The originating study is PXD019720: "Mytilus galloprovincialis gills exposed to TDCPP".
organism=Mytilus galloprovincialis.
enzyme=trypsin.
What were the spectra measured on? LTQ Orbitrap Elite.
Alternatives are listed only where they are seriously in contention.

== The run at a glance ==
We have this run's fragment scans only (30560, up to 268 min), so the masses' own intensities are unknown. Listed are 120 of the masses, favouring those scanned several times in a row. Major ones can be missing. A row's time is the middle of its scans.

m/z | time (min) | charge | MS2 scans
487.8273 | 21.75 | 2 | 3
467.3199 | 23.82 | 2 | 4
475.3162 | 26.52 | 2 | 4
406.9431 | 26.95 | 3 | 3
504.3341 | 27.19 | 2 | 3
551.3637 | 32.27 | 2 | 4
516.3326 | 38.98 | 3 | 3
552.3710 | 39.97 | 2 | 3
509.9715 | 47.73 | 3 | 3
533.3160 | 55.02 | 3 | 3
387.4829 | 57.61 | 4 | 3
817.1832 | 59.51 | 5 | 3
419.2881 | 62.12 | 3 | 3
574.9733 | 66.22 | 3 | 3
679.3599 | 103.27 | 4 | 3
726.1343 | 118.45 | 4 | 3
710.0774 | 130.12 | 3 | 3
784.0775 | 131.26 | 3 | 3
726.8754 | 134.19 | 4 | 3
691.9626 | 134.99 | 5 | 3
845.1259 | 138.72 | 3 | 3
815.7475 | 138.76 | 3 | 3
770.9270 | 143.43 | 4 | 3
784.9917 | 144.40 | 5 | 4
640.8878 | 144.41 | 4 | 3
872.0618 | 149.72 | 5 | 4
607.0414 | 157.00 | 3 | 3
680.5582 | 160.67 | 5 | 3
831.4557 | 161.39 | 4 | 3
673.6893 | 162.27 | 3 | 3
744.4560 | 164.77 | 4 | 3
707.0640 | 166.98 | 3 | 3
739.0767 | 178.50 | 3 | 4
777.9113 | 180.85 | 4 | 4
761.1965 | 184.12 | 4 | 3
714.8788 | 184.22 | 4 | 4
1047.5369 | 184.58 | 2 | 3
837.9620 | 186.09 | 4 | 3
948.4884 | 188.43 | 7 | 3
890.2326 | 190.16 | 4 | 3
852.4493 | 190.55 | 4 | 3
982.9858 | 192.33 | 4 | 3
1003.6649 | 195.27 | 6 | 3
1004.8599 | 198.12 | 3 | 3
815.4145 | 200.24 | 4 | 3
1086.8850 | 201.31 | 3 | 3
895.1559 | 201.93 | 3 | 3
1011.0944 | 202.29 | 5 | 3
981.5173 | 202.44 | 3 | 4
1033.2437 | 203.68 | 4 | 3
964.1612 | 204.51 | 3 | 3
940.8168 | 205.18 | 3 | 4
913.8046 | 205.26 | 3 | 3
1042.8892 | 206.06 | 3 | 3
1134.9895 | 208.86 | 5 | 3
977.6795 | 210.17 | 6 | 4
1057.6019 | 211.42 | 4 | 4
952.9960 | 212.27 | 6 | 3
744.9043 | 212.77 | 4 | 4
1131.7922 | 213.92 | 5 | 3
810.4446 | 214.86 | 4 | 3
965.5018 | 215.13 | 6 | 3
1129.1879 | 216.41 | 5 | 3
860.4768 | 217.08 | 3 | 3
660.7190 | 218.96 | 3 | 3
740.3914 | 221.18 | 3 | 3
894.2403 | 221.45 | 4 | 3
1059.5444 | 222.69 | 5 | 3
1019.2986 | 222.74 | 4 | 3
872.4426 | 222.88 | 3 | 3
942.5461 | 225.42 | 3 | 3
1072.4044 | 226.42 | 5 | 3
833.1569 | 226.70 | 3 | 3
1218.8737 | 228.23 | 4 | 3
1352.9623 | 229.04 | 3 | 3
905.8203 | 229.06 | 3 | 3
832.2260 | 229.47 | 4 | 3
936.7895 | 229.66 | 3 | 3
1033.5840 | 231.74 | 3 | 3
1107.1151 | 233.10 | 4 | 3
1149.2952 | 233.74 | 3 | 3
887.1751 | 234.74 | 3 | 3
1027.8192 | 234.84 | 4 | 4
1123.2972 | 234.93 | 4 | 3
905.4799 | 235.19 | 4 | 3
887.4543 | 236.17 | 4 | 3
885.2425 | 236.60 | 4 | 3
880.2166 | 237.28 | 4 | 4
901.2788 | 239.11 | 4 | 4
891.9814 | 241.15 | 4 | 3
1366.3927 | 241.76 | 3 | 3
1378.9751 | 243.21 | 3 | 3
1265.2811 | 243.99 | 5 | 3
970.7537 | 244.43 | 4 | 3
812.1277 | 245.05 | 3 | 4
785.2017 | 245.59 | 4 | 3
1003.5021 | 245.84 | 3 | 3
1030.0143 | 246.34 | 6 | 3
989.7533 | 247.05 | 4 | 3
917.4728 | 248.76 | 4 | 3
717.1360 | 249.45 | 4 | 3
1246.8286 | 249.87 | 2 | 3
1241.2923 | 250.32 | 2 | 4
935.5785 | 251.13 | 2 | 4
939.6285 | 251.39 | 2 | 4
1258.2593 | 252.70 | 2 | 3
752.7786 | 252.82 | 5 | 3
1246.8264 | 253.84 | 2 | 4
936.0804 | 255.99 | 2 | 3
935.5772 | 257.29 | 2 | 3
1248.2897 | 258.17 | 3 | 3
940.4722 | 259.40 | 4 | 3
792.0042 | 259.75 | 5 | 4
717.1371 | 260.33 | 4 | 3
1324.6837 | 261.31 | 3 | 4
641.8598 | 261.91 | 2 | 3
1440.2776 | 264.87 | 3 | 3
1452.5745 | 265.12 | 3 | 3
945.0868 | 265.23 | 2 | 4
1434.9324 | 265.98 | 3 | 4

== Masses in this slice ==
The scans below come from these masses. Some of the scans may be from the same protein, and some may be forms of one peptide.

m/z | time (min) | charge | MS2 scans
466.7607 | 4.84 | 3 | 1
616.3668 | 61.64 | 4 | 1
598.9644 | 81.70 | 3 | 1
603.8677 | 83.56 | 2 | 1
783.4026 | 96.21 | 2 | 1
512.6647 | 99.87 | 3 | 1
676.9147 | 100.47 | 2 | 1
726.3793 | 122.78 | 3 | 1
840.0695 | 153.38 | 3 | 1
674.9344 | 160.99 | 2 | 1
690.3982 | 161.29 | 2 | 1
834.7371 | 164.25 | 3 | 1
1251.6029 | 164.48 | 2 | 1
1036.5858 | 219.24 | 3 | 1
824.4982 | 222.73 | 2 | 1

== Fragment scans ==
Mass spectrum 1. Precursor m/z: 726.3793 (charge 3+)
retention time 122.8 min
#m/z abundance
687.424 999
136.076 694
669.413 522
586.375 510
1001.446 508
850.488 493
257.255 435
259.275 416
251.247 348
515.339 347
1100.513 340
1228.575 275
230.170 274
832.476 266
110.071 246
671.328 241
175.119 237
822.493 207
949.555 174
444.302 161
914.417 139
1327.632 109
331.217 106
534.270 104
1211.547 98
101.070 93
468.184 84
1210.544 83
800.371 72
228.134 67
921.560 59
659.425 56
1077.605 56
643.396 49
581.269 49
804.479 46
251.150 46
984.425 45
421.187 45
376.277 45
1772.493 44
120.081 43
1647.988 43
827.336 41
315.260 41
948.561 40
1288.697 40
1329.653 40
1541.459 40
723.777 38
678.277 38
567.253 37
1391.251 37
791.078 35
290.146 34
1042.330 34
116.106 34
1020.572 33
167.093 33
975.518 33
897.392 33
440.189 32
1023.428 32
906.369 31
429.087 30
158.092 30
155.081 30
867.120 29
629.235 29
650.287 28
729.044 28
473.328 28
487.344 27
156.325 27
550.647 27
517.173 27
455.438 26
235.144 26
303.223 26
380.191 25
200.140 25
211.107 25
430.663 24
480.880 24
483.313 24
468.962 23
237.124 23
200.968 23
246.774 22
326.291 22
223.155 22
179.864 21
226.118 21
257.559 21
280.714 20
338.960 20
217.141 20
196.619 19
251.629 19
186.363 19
Marked peaks:
Q immonium 101.070
H immonium 110.071
Y immonium 136.076
y1-NH3+ 158.092
y1+ 175.119
intact tag 230.170
y2+ 290.146
a1+ 303.223
b1+ 331.217
internal-EHL 380.191
y3+ 421.187
b2+ 444.302
internal-SNEH 468.184
a3+ 487.344
b3+ 515.339
y4+ 534.270
y5+ 671.328
y6+ 800.371
y7-NH3+ 897.392
y7+ 914.417
y8-NH3+ 984.425
y8+ 1001.446
First choice: [+229.1629]-TIAGTYVQISNEHLMDR 99%

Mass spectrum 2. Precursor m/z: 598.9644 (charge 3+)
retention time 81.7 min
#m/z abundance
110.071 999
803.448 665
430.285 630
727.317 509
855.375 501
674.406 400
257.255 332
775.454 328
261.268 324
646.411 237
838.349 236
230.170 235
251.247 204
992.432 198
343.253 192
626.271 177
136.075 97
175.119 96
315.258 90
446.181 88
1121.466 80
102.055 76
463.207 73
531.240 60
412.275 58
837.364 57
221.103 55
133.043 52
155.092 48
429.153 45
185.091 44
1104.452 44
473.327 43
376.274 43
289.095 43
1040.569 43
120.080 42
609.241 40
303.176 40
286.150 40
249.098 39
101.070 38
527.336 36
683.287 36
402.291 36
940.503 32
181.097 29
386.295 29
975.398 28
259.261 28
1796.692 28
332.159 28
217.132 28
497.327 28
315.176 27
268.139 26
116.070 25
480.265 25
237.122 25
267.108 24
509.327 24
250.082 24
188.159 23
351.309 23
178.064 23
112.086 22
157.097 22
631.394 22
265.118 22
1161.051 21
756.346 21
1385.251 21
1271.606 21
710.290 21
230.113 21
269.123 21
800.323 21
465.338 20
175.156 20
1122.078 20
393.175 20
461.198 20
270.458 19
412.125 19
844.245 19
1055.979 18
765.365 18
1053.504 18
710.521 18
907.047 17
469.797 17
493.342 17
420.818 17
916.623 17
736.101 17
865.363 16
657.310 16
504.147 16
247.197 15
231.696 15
Marked peaks:
Q immonium 101.070
E immonium 102.055
H immonium 110.071
R-NH3 immonium 112.086
F immonium 120.080
C(cam) immonium 133.043
Y immonium 136.075
internal-SP-CO 157.097
y1+ 175.119
internal-SP 185.091
internal-QT 230.113
intact tag 230.170
internal-TY-CO 237.122
internal-EH-H2O 249.098
internal-TY 265.118
internal-EH 267.108
y2-NH3+ 286.150
internal-C[+57.0215]Q 289.095
y2+ 303.176
a1+ 315.258
internal-SPF 332.159
b1+ 343.253
internal-QTY 393.175
a2+ 402.291
b2-H2O+ 412.275
b2+ 430.285
y3-NH3+ 446.181
internal-SPFE 461.198
y3+ 463.207
b3-H2O+ 509.327
b3+ 527.336
y4-NH3+ 609.241
y4+ 626.271
a4+ 646.411
b4+ 674.406
y5-NH3+ 710.290
y5+ 727.317
a5+ 775.454
b5+ 803.448
y6-H2O+ 837.364
y6-NH3+ 838.349
y6+ 855.375
b6+ 940.503
y7+ 992.432
y8-NH3+ 1104.452
y8+ 1121.466
First choice: [+229.1629]-ISPFEHQTYC[+57.0215]QR 99%

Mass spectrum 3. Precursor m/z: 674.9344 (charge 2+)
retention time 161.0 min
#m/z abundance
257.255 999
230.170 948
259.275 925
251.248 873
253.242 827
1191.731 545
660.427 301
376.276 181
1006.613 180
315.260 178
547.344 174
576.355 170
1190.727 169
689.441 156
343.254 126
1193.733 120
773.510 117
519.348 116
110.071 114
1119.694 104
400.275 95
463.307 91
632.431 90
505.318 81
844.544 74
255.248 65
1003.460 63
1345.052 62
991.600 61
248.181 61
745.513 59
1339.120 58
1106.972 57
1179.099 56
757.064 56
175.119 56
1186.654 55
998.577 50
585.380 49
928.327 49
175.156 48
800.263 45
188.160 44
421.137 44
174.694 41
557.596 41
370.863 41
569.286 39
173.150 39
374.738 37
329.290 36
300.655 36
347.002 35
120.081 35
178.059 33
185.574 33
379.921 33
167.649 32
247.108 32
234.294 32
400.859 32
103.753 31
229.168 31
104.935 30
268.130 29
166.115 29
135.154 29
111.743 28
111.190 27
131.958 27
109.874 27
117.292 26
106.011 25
Marked peaks:
F immonium 120.081
intact tag 230.170
a1+ 315.260
b1+ 343.254
y1+ 376.276
b2+ 400.275
y2+ 505.318
a3+ 519.348
b3+ 547.344
y3+ 576.355
a4+ 632.431
b4+ 660.427
y4+ 689.441
a5+ 745.513
b5+ 773.510
b6+ 844.544
y7+ 1006.613
First choice: [+229.1629]-IGFLIAEK[+229.1629] 99%

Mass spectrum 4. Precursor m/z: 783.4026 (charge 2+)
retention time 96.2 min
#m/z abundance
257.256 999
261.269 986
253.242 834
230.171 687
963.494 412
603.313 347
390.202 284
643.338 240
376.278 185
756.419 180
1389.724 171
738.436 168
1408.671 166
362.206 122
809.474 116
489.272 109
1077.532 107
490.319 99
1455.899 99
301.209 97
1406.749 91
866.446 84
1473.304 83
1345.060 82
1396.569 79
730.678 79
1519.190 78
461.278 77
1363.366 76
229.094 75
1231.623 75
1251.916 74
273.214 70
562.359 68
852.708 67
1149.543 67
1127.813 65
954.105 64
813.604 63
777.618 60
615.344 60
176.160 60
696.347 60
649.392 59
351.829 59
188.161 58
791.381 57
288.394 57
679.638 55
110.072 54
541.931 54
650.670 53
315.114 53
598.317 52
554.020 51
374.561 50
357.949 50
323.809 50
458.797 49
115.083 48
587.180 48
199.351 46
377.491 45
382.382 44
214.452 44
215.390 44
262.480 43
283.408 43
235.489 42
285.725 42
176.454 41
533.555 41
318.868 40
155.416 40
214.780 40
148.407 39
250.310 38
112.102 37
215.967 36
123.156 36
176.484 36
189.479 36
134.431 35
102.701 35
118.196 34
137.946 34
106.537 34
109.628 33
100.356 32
Marked peaks:
intact tag 230.171
a1+ 362.206
y1+ 376.278
b1+ 390.202
a2+ 461.278
b2+ 489.272
y2+ 562.359
b3+ 603.313
y3+ 649.392
y5+ 866.446
y6+ 963.494
y7+ 1077.532
First choice: [+229.1629]-C[+57.0215]VNPGC[+57.0215]SWK[+229.1629] 99%

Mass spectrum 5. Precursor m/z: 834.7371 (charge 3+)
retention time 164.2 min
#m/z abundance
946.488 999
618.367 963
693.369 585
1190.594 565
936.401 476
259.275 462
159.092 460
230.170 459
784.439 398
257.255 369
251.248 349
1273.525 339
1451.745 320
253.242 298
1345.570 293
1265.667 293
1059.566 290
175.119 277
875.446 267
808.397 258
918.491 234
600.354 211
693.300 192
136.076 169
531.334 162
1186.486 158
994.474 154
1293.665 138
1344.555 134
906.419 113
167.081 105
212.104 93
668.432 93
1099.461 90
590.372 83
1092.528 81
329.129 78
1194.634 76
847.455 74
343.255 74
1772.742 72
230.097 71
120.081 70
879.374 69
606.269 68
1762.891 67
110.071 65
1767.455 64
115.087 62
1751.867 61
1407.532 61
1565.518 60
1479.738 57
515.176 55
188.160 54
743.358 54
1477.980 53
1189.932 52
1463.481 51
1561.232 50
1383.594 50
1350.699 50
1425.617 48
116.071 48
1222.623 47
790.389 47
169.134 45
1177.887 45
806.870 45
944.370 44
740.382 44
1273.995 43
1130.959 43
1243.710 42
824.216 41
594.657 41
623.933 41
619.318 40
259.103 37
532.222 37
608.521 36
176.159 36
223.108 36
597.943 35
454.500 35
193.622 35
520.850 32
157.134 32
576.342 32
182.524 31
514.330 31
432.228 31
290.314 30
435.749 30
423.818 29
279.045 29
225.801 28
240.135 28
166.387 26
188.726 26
Marked peaks:
Y immonium 136.076
W immonium 159.092
y1+ 175.119
intact tag 230.170
internal-SGN 259.103
internal-PC[+57.0215]A 329.129
b1+ 343.255
b3+ 531.334
y4-NH3+ 532.222
a4+ 590.372
b4-H2O+ 600.354
y5+ 606.269
b4+ 618.367
y6+ 693.300
a6+ 847.455
b6+ 875.446
y7+ 879.374
a7+ 918.491
y8+ 936.401
b7+ 946.488
b8+ 1059.566
y9+ 1099.461
y10+ 1186.486
y11+ 1273.525
y12+ 1344.555
y13-H2O+ 1425.617
First choice: [+229.1629]-LTSSPC[+57.0215]ALVASSYGWSGNMER 99%

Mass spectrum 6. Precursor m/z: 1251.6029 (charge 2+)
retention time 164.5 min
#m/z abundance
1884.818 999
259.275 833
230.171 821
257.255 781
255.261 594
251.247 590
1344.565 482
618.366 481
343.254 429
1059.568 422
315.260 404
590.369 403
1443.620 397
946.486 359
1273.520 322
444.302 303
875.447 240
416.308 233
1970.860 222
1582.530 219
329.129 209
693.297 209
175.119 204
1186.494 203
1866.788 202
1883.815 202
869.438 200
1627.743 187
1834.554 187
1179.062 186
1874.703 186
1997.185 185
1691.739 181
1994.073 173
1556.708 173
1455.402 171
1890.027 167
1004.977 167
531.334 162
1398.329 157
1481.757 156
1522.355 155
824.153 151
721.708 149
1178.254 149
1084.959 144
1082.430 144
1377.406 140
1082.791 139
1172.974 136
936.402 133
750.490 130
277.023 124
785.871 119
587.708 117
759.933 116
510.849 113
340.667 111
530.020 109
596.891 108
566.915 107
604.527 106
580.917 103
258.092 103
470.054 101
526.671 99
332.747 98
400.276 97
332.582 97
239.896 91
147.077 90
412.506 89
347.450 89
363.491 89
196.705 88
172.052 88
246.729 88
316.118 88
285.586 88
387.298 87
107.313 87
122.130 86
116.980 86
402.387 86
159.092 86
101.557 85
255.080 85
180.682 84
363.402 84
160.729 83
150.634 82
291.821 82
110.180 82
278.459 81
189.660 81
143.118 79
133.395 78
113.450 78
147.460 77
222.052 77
Same neutral mass as scan 5, at another charge and at about the same time. Recurring here: scan 5's b7+, b8+, y1+, y6+, y8+, y10+, y11+ and y12+.
Marked peaks:
W immonium 159.092
y1+ 175.119
intact tag 230.171
a1+ 315.260
internal-PC[+57.0215]A 329.129
b1+ 343.254
a2+ 416.308
b2+ 444.302
b3+ 531.334
a4+ 590.369
b4+ 618.366
y6+ 693.297
b6+ 875.447
y8+ 936.402
b7+ 946.486
b8+ 1059.568
y9-NH3+ 1082.430
y10+ 1186.494
y11+ 1273.520
y12+ 1344.565
y13+ 1443.620
y14+ 1556.708
y15+ 1627.743
y17+ 1884.818
First choice: [+229.1629]-LTSSPC[+57.0215]ALVASSYGWSGNMER 99%

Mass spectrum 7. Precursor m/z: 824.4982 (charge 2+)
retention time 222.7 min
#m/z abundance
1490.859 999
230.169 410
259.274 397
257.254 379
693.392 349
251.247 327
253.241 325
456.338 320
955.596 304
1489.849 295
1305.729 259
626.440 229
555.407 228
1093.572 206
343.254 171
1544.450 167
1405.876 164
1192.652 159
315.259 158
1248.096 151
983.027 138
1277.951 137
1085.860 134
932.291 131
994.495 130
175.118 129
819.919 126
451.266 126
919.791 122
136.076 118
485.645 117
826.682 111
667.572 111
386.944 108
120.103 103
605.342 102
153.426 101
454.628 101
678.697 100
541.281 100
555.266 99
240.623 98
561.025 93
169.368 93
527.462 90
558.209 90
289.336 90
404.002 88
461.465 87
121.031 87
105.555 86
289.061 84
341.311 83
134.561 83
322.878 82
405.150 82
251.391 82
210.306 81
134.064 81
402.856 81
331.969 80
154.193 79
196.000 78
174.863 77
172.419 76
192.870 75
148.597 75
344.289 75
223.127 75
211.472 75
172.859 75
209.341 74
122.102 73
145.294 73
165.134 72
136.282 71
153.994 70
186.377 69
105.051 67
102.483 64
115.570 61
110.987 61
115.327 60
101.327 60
Marked peaks:
Y immonium 136.076
y1+ 175.118
intact tag 230.169
a1+ 315.259
b1+ 343.254
y3+ 451.266
b2+ 456.338
b3+ 555.407
b4+ 626.440
y5+ 693.392
b7+ 955.596
y9+ 1093.572
y10+ 1192.652
y11+ 1305.729
First choice: [+229.1629]-LLVALTDLELYR 99%

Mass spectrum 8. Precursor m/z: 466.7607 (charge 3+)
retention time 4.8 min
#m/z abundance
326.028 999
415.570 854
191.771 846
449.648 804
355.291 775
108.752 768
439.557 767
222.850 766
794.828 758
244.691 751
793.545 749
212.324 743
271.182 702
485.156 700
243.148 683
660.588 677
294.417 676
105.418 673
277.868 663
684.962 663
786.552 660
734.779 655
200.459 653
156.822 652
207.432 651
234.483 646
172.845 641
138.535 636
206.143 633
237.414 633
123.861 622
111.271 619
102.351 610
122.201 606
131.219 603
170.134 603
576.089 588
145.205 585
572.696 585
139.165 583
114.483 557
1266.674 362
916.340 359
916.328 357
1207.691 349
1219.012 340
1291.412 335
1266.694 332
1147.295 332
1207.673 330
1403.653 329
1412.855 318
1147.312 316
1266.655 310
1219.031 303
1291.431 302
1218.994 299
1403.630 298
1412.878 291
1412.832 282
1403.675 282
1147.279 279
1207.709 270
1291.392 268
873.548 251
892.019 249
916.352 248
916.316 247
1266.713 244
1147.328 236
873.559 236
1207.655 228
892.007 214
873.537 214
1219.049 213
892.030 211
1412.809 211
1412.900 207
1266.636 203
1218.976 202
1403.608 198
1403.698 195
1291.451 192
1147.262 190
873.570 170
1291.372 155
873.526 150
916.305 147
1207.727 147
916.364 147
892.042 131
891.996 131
Marked peaks: no assignments
First choice: none found

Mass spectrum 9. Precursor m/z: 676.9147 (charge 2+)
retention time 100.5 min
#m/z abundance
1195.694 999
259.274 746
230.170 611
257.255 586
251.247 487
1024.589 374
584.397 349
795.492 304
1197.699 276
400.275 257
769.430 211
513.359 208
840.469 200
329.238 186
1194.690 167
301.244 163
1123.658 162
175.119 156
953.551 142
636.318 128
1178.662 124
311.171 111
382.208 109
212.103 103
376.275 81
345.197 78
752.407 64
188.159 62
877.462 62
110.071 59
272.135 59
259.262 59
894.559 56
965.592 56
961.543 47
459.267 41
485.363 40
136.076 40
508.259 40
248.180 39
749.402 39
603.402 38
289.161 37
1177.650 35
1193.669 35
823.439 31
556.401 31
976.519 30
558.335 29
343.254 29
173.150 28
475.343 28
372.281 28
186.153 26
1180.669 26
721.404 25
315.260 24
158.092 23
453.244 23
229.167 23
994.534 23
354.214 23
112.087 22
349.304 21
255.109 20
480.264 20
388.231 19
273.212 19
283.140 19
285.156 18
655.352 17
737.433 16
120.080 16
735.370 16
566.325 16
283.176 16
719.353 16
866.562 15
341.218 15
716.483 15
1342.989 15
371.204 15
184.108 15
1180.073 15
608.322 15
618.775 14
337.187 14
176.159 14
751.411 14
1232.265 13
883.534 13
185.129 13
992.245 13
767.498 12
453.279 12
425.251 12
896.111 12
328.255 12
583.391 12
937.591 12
Marked peaks:
R-NH3 immonium 112.087
y1-NH3+ 158.092
y1+ 175.119
intact tag 230.170
y2-NH3+ 272.135
internal-APN 283.140
internal-NVA 285.156
y2+ 289.161
a1+ 301.244
internal-PNV 311.171
b1+ 329.238
y3-NH3+ 371.204
a2+ 372.281
internal-APNV 382.208
y3+ 388.231
b2+ 400.275
y4+ 459.267
a3+ 485.363
b3+ 513.359
a4+ 556.401
y5+ 558.335
b4+ 584.397
y6-NH3+ 655.352
y7-NH3+ 752.407
a6+ 767.498
y7+ 769.430
b6+ 795.492
y8-NH3+ 823.439
y8+ 840.469
a7+ 866.562
b7+ 894.559
y9+ 953.551
b8+ 965.592
y10+ 1024.589
First choice: [+229.1629]-VAIAPNVAVNR 99%
Probable co-eluting peptide: [+229.1629]-DYQLQVK[+229.1629] [z=2] - y1+ 376.275, y2+ 475.343, b2+ 508.259, y3+ 603.402, b3+ 636.318, y4+ 716.483, b4+ 749.402, b5+ 877.462

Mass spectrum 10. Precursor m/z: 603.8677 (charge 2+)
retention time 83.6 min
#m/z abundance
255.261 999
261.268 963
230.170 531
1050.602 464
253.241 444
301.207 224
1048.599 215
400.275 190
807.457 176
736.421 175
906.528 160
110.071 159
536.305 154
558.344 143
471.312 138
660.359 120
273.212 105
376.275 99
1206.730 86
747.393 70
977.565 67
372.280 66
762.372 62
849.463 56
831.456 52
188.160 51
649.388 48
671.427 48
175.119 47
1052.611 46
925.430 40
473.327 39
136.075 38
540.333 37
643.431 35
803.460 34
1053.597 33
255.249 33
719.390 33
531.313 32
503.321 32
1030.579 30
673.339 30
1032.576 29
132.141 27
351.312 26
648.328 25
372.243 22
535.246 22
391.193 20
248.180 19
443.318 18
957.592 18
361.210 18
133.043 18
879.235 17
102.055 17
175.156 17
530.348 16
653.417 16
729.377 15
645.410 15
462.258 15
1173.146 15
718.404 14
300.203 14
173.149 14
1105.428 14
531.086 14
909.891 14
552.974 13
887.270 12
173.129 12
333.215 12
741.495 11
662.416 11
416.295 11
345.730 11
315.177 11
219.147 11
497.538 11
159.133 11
Marked peaks:
C(cam) immonium 133.043
intact tag 230.170
a1+ 273.212
b1+ 301.207
a2+ 372.280
y1+ 376.275
b2+ 400.275
a3+ 443.318
b3+ 471.312
a4+ 530.348
y2+ 536.305
b4-H2O+ 540.333
b4+ 558.344
a5+ 643.431
y3+ 649.388
b5-H2O+ 653.417
b5+ 671.427
y4-H2O+ 718.404
y4-NH3+ 719.390
y4+ 736.421
a6+ 803.460
y5+ 807.457
b6+ 831.456
y6+ 906.528
parent+ 1206.730
First choice: [+229.1629]-AVASLC[+57.0215]K[+229.1629] 99%

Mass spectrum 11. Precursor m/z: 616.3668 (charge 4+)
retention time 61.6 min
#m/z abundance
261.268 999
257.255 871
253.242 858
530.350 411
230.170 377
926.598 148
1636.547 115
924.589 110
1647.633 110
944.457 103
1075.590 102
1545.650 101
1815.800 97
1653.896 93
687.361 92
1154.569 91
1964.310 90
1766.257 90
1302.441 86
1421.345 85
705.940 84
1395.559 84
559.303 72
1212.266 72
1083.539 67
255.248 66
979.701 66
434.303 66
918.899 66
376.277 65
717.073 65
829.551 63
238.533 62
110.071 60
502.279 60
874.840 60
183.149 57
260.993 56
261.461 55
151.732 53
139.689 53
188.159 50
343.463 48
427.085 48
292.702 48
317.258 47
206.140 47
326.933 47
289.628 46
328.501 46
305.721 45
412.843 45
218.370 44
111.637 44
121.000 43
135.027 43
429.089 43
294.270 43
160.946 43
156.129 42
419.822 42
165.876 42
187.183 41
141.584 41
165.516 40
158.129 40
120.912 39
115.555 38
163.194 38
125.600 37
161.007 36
Marked peaks:
intact tag 230.170
y1+ 376.277
b3+ 502.279
y3+ 530.350
b4+ 559.303
b5+ 687.361
b7+ 944.457
b9-NH3+ 1154.569
First choice: [+229.1629]-GNTGQQEARPIPPK[+229.1629]PGK[+229.1629] 90%

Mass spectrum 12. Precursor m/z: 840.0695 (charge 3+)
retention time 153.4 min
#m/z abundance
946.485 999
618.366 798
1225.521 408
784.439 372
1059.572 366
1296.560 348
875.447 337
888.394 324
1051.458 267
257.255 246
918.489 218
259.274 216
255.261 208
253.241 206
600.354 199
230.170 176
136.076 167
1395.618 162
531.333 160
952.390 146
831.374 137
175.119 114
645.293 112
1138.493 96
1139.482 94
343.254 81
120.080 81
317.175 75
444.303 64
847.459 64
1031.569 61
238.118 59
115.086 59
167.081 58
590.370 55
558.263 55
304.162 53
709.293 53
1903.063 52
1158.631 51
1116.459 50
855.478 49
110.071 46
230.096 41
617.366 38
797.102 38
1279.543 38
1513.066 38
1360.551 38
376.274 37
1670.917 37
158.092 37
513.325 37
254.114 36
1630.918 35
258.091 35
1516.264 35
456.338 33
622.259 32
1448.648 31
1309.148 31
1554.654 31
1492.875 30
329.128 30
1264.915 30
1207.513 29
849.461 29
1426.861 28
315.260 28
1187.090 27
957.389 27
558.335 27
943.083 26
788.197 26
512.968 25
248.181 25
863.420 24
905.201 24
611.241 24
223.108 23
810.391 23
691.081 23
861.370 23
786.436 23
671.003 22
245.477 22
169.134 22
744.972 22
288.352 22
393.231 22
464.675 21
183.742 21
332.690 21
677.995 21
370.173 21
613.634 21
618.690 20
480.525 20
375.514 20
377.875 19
Relative to scan 6, the neutral mass is about 16.00 Da heavier. The peaks in common include that scan's b1+, b2+, b3+, b4+, b6+, b7+, b8+ and y1+. Moved by the same mass: that scan's y6+ to 709.293, y8+ to 952.390, y12+ to 1360.551.
Marked peaks:
Y immonium 136.076
y1-NH3+ 158.092
y1+ 175.119
intact tag 230.170
y2+ 304.162
a1+ 315.260
internal-PC[+57.0215]A 329.128
b1+ 343.254
b2+ 444.303
b3-H2O+ 513.325
b3+ 531.333
y5-CH4SO+ 558.263
a4+ 590.370
b4-H2O+ 600.354
b4+ 618.366
y5+ 622.259
y6-CH4SO+ 645.293
y6+ 709.293
y7-CH4SO+ 831.374
a6+ 847.459
b6+ 875.447
y8-CH4SO+ 888.394
a7+ 918.489
b7+ 946.485
y8+ 952.390
a8+ 1031.569
y9-CH4SO+ 1051.458
b8+ 1059.572
y10-CH4SO+ 1138.493
b9+ 1158.631
y11-CH4SO+ 1225.521
y12-CH4SO+ 1296.560
y12+ 1360.551
y13-CH4SO+ 1395.618
First choice: [+229.1629]-LTSSPC[+57.0215]ALVASSYGWSGNM[+15.9949]ER 99%

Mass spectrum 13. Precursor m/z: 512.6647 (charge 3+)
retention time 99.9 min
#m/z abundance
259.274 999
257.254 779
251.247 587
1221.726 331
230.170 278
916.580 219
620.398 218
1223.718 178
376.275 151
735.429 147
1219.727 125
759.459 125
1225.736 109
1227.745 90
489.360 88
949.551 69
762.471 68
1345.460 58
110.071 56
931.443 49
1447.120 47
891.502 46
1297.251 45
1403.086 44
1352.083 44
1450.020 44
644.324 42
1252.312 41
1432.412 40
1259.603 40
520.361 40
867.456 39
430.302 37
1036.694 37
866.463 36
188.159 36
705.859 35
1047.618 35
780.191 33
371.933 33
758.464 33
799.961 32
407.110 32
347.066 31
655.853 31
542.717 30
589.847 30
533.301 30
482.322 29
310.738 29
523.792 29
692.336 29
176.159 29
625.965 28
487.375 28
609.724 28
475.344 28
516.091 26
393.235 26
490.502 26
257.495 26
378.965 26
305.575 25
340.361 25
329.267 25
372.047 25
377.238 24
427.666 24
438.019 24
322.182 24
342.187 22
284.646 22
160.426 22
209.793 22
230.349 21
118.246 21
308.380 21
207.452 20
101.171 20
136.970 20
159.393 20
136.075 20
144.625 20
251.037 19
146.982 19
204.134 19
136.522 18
Marked peaks:
intact tag 230.170
y1+ 376.275
y2+ 489.360
y3+ 620.398
y4+ 735.429
b4+ 916.580
y6+ 949.551
b5+ 1047.618
First choice: [+229.1629]-K[+229.1629]TLDMIK[+229.1629] 80% / another sequence or form 20%

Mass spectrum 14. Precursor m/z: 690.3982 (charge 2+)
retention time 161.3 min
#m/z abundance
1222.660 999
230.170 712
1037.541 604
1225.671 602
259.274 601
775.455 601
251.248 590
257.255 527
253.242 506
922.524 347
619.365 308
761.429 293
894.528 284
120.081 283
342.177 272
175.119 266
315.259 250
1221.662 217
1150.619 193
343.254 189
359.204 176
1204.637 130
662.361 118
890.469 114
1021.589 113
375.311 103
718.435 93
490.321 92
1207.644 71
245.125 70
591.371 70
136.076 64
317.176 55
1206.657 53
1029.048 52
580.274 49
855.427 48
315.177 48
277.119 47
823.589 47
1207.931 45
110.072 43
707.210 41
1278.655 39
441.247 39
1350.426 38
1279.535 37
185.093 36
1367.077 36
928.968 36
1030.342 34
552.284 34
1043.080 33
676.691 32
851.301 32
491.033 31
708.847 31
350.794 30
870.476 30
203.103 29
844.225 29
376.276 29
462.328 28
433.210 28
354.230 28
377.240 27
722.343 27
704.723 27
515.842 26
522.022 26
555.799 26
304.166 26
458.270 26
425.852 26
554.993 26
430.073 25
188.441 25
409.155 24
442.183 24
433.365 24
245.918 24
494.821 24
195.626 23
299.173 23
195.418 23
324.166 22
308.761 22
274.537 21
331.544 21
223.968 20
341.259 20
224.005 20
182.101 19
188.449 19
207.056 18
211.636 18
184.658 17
Marked peaks:
F immonium 120.081
y1+ 175.119
intact tag 230.170
y2-NH3+ 245.125
internal-VGF 304.166
a1+ 315.259
y3-NH3+ 342.177
b1+ 343.254
y3+ 359.204
internal-FEVG 433.210
y4-NH3+ 441.247
y4+ 458.270
a2+ 462.328
b2+ 490.321
a3+ 591.371
b3+ 619.365
y6+ 662.361
b4+ 718.435
y7+ 761.429
b5+ 775.455
y8+ 890.469
a6+ 894.528
b6+ 922.524
b7+ 1021.589
y9+ 1037.541
First choice: [+229.1629]-IFEVGFVPSR 99%

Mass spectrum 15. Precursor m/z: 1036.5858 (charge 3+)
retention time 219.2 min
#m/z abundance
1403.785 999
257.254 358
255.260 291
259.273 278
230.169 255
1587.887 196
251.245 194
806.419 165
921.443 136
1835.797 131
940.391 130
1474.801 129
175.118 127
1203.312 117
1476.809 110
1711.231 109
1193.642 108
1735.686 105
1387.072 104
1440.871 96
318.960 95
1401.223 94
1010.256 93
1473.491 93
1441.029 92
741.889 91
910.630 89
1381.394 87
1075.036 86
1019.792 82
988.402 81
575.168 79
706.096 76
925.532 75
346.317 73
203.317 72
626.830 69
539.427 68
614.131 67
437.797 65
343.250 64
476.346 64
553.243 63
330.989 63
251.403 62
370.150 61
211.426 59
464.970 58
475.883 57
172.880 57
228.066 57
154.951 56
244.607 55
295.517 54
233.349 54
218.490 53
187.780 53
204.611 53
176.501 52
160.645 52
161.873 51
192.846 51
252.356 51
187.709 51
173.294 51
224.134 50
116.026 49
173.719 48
Marked peaks:
y1+ 175.118
intact tag 230.169
b1+ 343.250
b5+ 806.419
b6+ 921.443
y10+ 1193.642
y12+ 1403.785
y13+ 1474.801
y14+ 1587.887
First choice: [+229.1629]-ISNFDDLK[+229.1629]ELAPIATLQTVYLER 90%

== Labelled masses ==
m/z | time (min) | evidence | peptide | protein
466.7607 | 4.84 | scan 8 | not assigned | -
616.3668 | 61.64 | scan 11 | [+229.1629]-GNTGQQEARPIPPK[+229.1629]PGK[+229.1629] | GH29D-like beta-sandwich domain-containing protein (A0A8B6BV77)
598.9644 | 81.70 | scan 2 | [+229.1629]-ISPFEHQTYC[+57.0215]QR | Mitogen-activated protein kinase (A0A8B6BY54)
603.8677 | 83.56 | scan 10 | [+229.1629]-AVASLC[+57.0215]K[+229.1629] | Uncharacterized protein (A0A8B6G3W0)
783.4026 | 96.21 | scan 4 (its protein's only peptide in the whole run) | [+229.1629]-C[+57.0215]VNPGC[+57.0215]SWK[+229.1629] | TNF receptor-associated factor 2 (A0A8B6E7Q3) (rests on one peptide)
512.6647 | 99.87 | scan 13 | [+229.1629]-K[+229.1629]TLDMIK[+229.1629] (uncertain) | Heat shock protein 90kDa beta (A0A8B6BR27), if the peptide is right
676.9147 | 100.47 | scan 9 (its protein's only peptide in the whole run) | [+229.1629]-VAIAPNVAVNR | Intraflagellar transport protein 43 (A0A8B6H4N7) (rests on one peptide)
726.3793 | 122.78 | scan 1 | [+229.1629]-TIAGTYVQISNEHLMDR | Uncharacterized protein (A0A8B6G3W0)
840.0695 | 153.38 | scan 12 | [+229.1629]-LTSSPC[+57.0215]ALVASSYGWSGNM[+15.9949]ER | Heat shock protein 90kDa beta (A0A8B6BR27)
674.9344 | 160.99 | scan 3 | [+229.1629]-IGFLIAEK[+229.1629] | UNC-45/Cro1/She4 central domain-containing protein (A0A8B6ECI2)
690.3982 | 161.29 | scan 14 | [+229.1629]-IFEVGFVPSR | GH29D-like beta-sandwich domain-containing protein (A0A8B6BV77)
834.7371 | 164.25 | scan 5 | [+229.1629]-LTSSPC[+57.0215]ALVASSYGWSGNMER | Heat shock protein 90kDa beta (A0A8B6BR27)
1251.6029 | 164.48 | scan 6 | [+229.1629]-LTSSPC[+57.0215]ALVASSYGWSGNMER | Heat shock protein 90kDa beta (A0A8B6BR27)
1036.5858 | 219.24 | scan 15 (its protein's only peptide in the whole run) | [+229.1629]-ISNFDDLK[+229.1629]ELAPIATLQTVYLER | Protein phosphatase 1 regulatory subunit 7 (A0A8B6H4S7) (rests on one peptide)
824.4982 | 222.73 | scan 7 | [+229.1629]-LLVALTDLELYR | UNC-45/Cro1/She4 central domain-containing protein (A0A8B6ECI2)

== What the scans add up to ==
- Scans 1 and 10: 2 peptides of Uncharacterized protein (MGAL_10B076708, A0A8B6G3W0). These scans cover residues 10-16 and 590-606 of its 1053 residues.
- Scans 3 and 7: 2 peptides of UNC-45/Cro1/She4 central domain-containing protein (MGAL_10B026981, A0A8B6ECI2). These scans cover residues 229-236 and 251-262 of its 427 residues.
- Scans 11 and 14: 2 peptides of GH29D-like beta-sandwich domain-containing protein (MGAL_10B052895, A0A8B6BV77). These scans cover residues 99-108 and 248-264 of its 655 residues.